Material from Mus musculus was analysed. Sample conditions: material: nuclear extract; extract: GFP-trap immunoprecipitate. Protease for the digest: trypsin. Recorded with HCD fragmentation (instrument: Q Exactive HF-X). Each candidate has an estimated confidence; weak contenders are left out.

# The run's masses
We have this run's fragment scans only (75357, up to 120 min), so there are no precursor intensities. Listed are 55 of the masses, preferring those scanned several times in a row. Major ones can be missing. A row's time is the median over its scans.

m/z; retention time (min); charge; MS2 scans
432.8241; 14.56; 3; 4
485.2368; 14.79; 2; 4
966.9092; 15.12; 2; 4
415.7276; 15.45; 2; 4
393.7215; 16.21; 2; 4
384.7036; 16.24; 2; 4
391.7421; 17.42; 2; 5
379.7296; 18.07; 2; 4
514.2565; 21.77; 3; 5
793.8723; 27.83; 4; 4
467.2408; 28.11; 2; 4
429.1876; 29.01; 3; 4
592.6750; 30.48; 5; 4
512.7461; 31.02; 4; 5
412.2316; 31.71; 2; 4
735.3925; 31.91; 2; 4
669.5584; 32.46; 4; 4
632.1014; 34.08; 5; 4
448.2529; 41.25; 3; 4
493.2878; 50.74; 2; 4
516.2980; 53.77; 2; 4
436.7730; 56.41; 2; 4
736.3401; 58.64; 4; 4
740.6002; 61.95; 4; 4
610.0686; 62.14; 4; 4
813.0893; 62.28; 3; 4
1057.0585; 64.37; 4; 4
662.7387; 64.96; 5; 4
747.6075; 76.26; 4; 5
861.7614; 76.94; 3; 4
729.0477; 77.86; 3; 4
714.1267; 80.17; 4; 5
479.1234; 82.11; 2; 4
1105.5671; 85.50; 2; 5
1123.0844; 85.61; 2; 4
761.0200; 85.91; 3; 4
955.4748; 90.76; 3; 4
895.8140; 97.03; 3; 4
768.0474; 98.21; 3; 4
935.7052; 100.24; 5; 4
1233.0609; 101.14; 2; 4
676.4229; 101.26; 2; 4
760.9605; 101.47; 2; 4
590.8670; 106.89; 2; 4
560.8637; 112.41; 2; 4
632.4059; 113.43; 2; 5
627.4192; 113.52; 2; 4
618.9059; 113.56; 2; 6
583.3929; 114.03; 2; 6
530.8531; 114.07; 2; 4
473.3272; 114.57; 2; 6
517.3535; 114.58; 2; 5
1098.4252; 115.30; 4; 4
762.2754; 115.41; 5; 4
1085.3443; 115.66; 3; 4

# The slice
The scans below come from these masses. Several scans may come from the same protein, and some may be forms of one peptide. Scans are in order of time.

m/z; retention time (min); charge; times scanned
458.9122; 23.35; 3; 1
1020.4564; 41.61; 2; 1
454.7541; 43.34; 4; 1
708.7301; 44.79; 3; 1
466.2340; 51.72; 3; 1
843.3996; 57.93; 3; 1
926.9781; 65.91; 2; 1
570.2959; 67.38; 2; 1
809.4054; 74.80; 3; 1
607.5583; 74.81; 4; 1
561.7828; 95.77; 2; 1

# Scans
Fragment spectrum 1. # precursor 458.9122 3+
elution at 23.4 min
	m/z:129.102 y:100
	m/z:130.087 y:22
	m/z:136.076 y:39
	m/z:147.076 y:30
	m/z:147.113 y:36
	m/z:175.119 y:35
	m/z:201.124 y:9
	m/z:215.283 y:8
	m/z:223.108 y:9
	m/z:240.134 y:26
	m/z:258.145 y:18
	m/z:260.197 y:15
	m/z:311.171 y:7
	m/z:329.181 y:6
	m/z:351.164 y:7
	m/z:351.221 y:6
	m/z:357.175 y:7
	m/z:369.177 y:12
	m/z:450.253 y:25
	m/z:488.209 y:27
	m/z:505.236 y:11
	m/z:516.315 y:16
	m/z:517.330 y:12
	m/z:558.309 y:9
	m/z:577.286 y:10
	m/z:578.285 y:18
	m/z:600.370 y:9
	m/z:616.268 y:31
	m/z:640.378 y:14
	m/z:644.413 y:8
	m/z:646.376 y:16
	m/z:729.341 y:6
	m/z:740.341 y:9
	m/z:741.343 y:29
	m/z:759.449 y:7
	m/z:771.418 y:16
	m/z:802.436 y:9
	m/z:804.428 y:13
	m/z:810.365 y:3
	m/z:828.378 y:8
Potential peptides:
* RSEDQIELKEK, confident
Protein: Regulation of nuclear pre-mRNA domain-containing protein 2 (Rprd2, Q6NXI6)
Explained peaks: y1-H2O+ (129.102), y1+ (147.113), b5+ (616.268), b4+ (488.209), y1-NH3+ (130.087), y2-H2O+ (258.145), y5+ (646.376), y4+ (517.330), int. DQI (357.175)

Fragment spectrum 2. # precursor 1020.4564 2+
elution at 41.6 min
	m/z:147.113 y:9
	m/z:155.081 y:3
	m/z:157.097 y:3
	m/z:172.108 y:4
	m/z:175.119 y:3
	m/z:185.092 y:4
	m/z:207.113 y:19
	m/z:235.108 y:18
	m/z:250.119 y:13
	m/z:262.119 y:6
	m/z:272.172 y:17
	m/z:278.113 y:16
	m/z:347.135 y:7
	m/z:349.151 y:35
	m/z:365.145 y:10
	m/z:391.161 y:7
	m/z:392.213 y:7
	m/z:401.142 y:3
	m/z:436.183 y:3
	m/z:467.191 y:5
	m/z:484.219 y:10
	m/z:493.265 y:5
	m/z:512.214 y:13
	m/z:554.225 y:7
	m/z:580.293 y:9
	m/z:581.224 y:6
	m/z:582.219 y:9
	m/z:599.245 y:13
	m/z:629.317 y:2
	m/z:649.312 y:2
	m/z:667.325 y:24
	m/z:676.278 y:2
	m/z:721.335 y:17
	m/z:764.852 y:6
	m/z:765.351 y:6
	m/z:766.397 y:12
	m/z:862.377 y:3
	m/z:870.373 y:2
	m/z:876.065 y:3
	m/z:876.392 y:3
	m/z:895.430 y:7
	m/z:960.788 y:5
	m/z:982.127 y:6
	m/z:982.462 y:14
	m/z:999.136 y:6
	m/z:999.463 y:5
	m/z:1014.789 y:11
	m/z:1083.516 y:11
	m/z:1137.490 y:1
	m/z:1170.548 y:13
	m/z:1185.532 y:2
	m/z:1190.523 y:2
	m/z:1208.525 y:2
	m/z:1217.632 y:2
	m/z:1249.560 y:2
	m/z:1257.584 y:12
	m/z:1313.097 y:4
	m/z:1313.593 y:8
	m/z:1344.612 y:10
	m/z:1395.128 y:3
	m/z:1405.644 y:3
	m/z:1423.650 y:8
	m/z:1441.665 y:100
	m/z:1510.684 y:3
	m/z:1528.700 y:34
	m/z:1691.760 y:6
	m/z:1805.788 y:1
Potential peptides:
* SFNYSPSSSTSEVSSTSASK, confident
Protein: Regulation of nuclear pre-mRNA domain-containing protein 2 (Rprd2, Q6NXI6)
Explained peaks: y15+ (1441.665), b3+ (349.151), y16+ (1528.700), y7+ (667.325), a2+ (207.113), b2+ (235.108), y15++ (721.335), int. NY (278.113), y10+ (982.462), y12+ (1170.548), b4+ (512.214), b5+ (599.245), int. NY-CO (250.119), y13+ (1257.584), y8+ (766.397), y11+ (1083.516), int. NYS (365.145), y14+ (1344.612), a4+ (484.219), y1+ (147.113), b5-NH3+ (582.219), y6+ (580.293), y15-H2O+ (1423.650), y4+ (392.213), int. NYS-H2O (347.135), y9+ (895.430), y17+ (1691.760), int. FN (262.119), y16++ iso1 (765.351), y16++ (764.852), y5+ (493.265), int. SP (185.092), int. SP-CO (157.097), y16-H2O+ (1510.684), y7-H2O+ (649.312), y18+ (1805.788)

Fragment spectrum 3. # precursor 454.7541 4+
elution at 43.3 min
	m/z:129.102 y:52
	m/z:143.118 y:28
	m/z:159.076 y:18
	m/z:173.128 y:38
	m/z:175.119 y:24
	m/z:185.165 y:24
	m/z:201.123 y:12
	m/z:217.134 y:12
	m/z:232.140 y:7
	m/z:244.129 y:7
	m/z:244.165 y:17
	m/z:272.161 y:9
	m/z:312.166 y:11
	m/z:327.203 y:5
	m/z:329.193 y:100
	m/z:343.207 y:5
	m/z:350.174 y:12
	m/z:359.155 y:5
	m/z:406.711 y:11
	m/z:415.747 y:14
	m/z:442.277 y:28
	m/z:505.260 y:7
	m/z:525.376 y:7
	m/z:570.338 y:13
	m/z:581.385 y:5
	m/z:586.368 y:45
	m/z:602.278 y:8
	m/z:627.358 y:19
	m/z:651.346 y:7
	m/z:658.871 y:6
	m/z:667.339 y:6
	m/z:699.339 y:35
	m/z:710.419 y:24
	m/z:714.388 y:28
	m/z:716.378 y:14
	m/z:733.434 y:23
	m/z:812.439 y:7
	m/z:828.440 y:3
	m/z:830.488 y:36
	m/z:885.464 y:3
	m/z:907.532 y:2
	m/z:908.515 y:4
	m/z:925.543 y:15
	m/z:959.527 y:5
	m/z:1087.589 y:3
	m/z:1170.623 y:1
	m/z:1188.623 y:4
Potential peptides:
* TGLIDKTQEPFSVRPK, confident
Protein: mRNA-capping enzyme (Rngtt, O55236)
Explained peaks: y1-H2O+ (129.102), y5+ (586.368), y7+ (830.488), y6+ (733.434), b2+ (159.076), y2+ (244.165), y7++ (415.747), y12++ (716.378), b3+ (272.161), y11++ (658.871), int. SVR (343.207), y8+ (959.527), int. TQE (359.155), y9+ (1087.589), y10-H2O+ (1170.623)

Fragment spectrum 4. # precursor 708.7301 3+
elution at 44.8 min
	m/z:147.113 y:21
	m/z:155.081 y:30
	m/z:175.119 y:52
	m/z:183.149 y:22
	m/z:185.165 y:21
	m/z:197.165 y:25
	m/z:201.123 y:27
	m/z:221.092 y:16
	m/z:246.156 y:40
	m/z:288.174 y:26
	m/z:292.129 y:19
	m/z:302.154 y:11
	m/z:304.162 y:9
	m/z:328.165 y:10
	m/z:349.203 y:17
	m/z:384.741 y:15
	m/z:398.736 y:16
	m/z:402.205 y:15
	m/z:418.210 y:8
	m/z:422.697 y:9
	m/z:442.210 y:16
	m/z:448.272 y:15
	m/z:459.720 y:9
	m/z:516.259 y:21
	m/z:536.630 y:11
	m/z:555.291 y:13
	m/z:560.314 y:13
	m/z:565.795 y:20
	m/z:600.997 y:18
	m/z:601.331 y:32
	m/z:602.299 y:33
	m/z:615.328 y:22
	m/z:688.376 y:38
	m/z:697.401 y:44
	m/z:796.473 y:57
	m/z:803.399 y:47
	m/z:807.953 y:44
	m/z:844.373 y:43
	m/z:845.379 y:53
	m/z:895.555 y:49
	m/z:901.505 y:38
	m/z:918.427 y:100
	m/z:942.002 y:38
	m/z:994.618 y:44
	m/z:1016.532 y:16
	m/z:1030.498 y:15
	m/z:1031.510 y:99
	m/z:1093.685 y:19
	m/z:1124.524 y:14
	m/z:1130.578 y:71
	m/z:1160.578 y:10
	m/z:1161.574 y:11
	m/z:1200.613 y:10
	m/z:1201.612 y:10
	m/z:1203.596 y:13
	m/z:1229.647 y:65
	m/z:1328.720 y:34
Potential peptides: no reliable match

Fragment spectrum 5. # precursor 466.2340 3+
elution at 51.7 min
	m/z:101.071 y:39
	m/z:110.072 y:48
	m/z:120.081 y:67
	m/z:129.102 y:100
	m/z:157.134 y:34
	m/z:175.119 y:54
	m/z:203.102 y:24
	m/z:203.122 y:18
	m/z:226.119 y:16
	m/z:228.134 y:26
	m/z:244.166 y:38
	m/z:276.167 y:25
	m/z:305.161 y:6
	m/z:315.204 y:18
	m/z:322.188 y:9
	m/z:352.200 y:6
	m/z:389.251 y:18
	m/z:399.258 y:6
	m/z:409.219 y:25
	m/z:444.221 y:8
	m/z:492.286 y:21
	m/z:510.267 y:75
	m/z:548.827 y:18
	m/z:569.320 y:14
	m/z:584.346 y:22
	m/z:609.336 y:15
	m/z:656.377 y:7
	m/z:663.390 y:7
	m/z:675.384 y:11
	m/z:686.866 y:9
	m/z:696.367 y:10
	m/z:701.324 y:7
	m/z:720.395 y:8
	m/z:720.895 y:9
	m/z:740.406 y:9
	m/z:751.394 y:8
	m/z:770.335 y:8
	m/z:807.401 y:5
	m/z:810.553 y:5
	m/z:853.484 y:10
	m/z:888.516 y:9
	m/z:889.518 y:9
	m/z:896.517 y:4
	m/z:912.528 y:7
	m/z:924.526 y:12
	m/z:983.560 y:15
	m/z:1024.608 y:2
Potential peptides:
* APQFQESVTSFR, confident
Protein: Regulation of nuclear pre-mRNA domain-containing protein 2 (Rprd2, Q6NXI6)
Explained peaks: y4+ (510.267), imm F (120.081), y1+ (175.119), imm Q (101.071), y3+ (409.219), y5+ (609.336), y6+ (696.367), y2+ (322.188), b4+ (444.221), b6+ (701.324), y2-NH3+ (305.161), y7-H2O+ (807.401)
Looks chimeric with: GAVAIADAVRGGLPK [z=3] - b3+ (228.134), y2+ (244.166), y9+ (912.528), b10+ (924.526), y10+ (983.560)

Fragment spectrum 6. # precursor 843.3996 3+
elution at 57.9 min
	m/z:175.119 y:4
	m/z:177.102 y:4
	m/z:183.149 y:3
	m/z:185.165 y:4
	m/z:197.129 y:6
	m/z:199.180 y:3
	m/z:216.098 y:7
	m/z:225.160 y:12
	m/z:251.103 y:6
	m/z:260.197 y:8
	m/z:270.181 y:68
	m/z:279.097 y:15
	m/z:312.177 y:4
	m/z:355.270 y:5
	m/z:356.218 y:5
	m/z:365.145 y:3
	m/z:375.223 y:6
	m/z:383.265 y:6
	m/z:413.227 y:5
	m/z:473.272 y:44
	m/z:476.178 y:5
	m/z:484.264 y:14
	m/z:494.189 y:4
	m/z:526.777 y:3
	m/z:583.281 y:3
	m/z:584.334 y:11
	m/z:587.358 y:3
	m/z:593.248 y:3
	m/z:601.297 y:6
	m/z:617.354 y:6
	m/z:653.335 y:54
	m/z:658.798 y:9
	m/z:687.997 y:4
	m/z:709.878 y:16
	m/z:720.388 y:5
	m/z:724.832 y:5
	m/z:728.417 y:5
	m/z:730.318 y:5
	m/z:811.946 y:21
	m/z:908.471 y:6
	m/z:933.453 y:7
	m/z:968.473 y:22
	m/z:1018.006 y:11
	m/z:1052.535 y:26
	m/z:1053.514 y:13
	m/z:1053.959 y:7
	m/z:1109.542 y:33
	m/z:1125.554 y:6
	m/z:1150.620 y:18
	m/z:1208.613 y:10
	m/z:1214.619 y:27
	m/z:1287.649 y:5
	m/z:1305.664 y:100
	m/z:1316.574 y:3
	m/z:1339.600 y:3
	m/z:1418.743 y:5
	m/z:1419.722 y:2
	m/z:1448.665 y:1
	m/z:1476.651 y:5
Potential peptides:
* YDSQVAEENRFHPSMLSNYLK, probable
Protein: mRNA-capping enzyme (Rngtt, O55236)
Explained peaks: y9+ (1052.535), y16++ (968.473), b2+ (279.097), y17++ (1018.006), y2+ (260.197), y19++ (1125.554), a2+ (251.103), b12+ (1476.651), b12-NH3++ (730.318), b4-H2O+ (476.178), y6-NH3+ (720.388), b4+ (494.189), y9++ (526.777), b11+ (1339.600), a12+ (1448.665)

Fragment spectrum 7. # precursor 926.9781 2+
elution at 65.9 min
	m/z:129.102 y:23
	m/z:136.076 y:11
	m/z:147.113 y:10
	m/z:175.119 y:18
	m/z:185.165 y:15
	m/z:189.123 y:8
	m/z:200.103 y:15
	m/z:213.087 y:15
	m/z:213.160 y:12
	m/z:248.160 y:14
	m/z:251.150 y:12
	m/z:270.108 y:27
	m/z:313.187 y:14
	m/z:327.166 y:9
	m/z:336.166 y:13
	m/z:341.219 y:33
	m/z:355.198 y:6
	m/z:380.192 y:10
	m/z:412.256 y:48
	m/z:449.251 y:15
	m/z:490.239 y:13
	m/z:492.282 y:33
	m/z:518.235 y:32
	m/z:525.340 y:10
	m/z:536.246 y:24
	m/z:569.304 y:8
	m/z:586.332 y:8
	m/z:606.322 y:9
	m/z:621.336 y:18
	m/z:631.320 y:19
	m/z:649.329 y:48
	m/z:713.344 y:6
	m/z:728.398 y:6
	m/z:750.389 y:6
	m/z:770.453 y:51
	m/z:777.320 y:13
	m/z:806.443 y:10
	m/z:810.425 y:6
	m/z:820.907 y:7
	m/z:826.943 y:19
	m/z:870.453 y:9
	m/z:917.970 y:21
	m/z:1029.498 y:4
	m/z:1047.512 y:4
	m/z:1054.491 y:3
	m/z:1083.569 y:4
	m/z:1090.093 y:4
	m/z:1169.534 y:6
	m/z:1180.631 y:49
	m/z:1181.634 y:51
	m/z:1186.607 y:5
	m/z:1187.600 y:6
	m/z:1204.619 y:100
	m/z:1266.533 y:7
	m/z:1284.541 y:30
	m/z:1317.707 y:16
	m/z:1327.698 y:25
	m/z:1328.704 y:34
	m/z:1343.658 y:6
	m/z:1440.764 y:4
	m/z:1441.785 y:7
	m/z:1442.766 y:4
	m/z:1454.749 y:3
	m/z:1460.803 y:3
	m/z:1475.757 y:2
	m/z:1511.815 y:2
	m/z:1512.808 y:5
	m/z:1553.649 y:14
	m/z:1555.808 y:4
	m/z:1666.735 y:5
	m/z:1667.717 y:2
Potential peptides:
* EAPTHLPSVDLSNPFTK, confident
Protein: Regulation of nuclear pre-mRNA domain-containing protein 2 (Rprd2, Q6NXI6)
Explained peaks: y11+ (1204.619), b6+ (649.329), y4+ (492.282), b5-H2O+ (518.235), b5+ (536.246), y1-H2O+ (129.102), precursor-H2O++ (917.970), b6-H2O+ (631.320), y15++ (826.943), a6+ (621.336), y12+ (1317.707), int. PTHL (449.251), y2+ (248.160), int. PTH (336.166), y7+ (806.443), y1+ (147.113), y5+ (606.322), b13-H2O+ (1343.658), y11-NH3+ (1187.600), y11-H2O+ (1186.607), b10+ (1047.512), y14+ (1555.808), b10-H2O+ (1029.498), y13+ (1454.749)
Looks chimeric with: VLQQGHFEDDDPDGLLG [z=2] - y2+ (189.123), b2+ (213.160), b3+ (341.219), b7+ (810.425), b9+ (1054.491), b11+ (1284.541), b14+ (1553.649), b15+ (1666.735)

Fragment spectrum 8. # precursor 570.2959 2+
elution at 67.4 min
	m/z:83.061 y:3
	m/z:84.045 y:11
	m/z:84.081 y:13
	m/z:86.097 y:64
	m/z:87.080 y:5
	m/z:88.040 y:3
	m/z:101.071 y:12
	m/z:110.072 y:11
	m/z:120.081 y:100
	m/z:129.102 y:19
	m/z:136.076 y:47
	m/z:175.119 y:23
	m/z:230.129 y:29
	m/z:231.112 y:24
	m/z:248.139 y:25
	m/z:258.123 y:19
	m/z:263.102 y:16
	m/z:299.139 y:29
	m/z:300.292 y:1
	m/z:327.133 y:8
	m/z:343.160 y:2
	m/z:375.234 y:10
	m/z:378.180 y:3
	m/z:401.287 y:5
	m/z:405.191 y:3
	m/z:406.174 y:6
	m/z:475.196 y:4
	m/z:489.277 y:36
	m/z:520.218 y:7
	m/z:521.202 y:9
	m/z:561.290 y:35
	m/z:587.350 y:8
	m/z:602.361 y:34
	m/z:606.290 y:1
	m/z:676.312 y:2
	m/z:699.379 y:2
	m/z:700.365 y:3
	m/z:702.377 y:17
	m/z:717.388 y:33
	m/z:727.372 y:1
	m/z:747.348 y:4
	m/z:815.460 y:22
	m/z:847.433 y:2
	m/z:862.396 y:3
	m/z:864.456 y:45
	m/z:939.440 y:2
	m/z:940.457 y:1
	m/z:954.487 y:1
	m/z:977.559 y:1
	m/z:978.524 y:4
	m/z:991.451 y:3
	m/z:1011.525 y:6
Potential peptides:
* QFFDINISR, confident
Protein: mRNA-capping enzyme (Rngtt, O55236)
Explained peaks: imm F (120.081), imm L/I (86.097), y7+ (864.456), y4+ (489.277), precursor-H2O++ (561.290), y5+ (602.361), y6+ (717.388), a2+ (248.139), y1+ (175.119), b2-H2O+ (258.123), int. FD (263.102), a1+ (101.071), imm Q-NH3 (84.045), y3+ (375.234), b4-NH3+ (521.202), b4-H2O+ (520.218), b3-NH3+ (406.174), y8+ (1011.525), b6-H2O+ (747.348), imm D (88.040), b3-H2O+ (405.191), y6-NH3+ (700.365), int. DIN (343.160), y6-H2O+ (699.379), y7-NH3+ (847.433)

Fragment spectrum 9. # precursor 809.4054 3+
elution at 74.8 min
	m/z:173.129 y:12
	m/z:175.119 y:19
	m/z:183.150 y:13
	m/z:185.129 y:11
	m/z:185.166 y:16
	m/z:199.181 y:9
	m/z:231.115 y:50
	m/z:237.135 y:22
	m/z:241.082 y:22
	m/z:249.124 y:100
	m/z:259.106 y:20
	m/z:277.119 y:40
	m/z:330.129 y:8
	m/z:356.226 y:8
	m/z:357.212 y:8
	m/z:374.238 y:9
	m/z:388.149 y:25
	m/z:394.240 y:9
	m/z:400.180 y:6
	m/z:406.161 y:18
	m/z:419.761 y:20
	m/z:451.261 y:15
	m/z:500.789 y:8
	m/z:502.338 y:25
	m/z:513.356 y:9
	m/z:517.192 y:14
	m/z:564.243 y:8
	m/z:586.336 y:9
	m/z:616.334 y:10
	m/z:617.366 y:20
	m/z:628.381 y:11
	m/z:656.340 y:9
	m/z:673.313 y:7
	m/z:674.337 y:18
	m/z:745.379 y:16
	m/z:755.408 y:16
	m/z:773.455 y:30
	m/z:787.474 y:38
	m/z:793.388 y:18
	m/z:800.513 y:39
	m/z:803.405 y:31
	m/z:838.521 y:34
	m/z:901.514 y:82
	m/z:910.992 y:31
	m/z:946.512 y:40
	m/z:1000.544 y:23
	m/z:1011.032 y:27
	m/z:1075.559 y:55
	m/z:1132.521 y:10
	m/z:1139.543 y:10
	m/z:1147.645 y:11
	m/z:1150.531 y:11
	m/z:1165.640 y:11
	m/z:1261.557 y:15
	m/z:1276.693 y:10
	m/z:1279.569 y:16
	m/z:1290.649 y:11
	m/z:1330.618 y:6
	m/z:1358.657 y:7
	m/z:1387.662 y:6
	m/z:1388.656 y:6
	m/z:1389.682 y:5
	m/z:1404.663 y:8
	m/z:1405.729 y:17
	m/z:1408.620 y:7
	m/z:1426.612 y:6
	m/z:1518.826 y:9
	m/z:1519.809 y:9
Potential peptides:
* EFEEASSKLEEFVNGLDKQVK, confident
Protein: Regulation of nuclear pre-mRNA domain-containing protein 2 (Rprd2, Q6NXI6)
Explained peaks: a2+ (249.124), y8+ (901.514), y19++ (1075.559), b2+ (277.119), y17++ (946.512), y7+ (787.474), precursor-H2O+++ (803.405), y16++ (910.992), y18++ (1011.032), b3-H2O+ (388.149), y4+ (502.338), b2-H2O+ (259.106), y5+ (617.366), b3+ (406.161), y12+ (1405.729), b11+ (1279.569), b11-H2O+ (1261.557), y8++ (451.261), b4-H2O+ (517.192), y10+ (1147.645), b10+ (1150.531), b10-H2O+ (1132.521), y11+ (1276.693), y13+ (1518.826), y7++ (394.240), y3+ (374.238), y3-NH3+ (357.212), y9++ (500.789), int. EEA (330.129), b12-H2O+ (1408.620), b12+ (1426.612)

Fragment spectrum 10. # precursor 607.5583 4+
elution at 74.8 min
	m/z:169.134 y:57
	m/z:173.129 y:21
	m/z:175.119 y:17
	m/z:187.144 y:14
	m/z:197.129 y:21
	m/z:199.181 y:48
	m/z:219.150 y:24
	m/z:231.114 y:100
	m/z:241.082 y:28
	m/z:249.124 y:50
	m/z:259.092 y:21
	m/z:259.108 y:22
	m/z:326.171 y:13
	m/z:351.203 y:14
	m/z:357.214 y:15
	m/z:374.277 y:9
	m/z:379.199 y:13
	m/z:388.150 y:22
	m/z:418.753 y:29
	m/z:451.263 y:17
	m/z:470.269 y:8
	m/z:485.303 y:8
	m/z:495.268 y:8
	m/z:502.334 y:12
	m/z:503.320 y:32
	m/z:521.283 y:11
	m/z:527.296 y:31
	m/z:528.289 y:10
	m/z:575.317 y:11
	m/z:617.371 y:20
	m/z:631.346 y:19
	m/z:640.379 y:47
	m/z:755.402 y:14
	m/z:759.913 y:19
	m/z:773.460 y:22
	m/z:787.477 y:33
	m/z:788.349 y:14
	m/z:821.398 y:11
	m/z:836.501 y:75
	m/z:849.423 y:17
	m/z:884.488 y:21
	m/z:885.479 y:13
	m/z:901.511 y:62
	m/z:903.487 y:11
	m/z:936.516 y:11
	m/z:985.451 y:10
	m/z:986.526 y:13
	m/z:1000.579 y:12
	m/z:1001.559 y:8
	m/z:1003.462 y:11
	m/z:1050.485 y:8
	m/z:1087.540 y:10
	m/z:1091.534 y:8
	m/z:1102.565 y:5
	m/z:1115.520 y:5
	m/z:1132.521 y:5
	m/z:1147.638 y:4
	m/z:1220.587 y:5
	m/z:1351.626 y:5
Potential peptides:
* EFEEASSKLEEFVNGLDKQVK at M+1, probable
Protein: Regulation of nuclear pre-mRNA domain-containing protein 2 (Rprd2, Q6NXI6)
Explained peaks: y8+ (901.511), a2+ (249.124), y7+ (787.477), b3-H2O+ (388.150), b2-H2O+ (259.108), y8-NH3+ (884.488), y5+ (617.371), y17+++ (631.346), y13++ (759.913), y8++ (451.263), y3-NH3+ (357.214), y9+ (1000.579), y4+ (502.334), b9-H2O+ (1003.462), y4-NH3+ (485.303), b10-H2O+ (1132.521), y10+ (1147.638)

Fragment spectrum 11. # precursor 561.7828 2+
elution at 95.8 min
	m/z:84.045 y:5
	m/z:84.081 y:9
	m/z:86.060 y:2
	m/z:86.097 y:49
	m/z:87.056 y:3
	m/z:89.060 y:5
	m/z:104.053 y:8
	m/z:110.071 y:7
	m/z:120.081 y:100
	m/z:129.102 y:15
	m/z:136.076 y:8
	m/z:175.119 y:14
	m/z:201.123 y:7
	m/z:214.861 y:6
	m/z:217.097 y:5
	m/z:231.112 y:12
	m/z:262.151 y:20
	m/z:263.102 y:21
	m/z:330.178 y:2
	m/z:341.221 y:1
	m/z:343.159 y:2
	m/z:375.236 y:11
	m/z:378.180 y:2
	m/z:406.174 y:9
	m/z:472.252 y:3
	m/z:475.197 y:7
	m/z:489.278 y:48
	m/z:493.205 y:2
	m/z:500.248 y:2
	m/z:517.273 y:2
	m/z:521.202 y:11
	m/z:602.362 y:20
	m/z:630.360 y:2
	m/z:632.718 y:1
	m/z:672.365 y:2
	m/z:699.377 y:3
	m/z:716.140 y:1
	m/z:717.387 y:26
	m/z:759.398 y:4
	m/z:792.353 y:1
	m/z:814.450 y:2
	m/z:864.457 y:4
Against scan 8, the neutral mass is about 17.03 Da lighter. Shared peaks include that scan's y1+, y3+, y4+, y5+, y6+ and y7+.
Potential peptides:
* (-17.03)-QFFDINISR, confident
Protein: mRNA-capping enzyme (Rngtt, O55236)
Explained peaks: imm F (120.081), imm L/I (86.097), y4+ (489.278), y6+ (717.387), int. FD (263.102), y2+ (262.151), y5+ (602.362), y1+ (175.119), a2+ (231.112), b4+ (521.202), y3+ (375.236), b3+ (406.174), int. IS (201.123), a1+ (84.045), y7+ (864.457), y4-NH3+ (472.252), imm N (87.056), y6-H2O+ (699.377), a3+ (378.180), int. DIN (343.159), a4+ (493.205), int. INI (341.221)
Looks chimeric with: IQIVTQMLELVENR [z=3] - y4+ (517.273), y5+ (630.360), y6+ (759.398), b7+ (814.450)

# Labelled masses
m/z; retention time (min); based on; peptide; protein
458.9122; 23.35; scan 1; RSEDQIELKEK; Rprd2
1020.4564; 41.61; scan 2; SFNYSPSSSTSEVSSTSASK; Rprd2
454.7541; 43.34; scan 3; TGLIDKTQEPFSVRPK; Rngtt
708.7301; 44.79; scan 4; no label; -
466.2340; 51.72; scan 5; APQFQESVTSFR; Rprd2
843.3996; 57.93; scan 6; YDSQVAEENRFHPSMLSNYLK; Rngtt
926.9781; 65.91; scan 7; EAPTHLPSVDLSNPFTK; Rprd2
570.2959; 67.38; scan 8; QFFDINISR; Rngtt
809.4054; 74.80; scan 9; EFEEASSKLEEFVNGLDKQVK; Rprd2
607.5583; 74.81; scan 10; EFEEASSKLEEFVNGLDKQVK at M+1; Rprd2
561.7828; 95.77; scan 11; (-17.03)-QFFDINISR; Rngtt

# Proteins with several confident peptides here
- Scans 1, 2, 5, 7, 9 and 10: 5 peptides of Regulation of nuclear pre-mRNA domain-containing protein 2 (Rprd2, Q6NXI6). These scans cover residues 220-230, 260-280, 608-627, 1189-1200 and 1248-1264 of its 1469 residues.
- Scans 3, 6, 8 and 11: 3 peptides of mRNA-capping enzyme (Rngtt, O55236). These scans cover residues 35-55 and 398-422 of its 597 residues.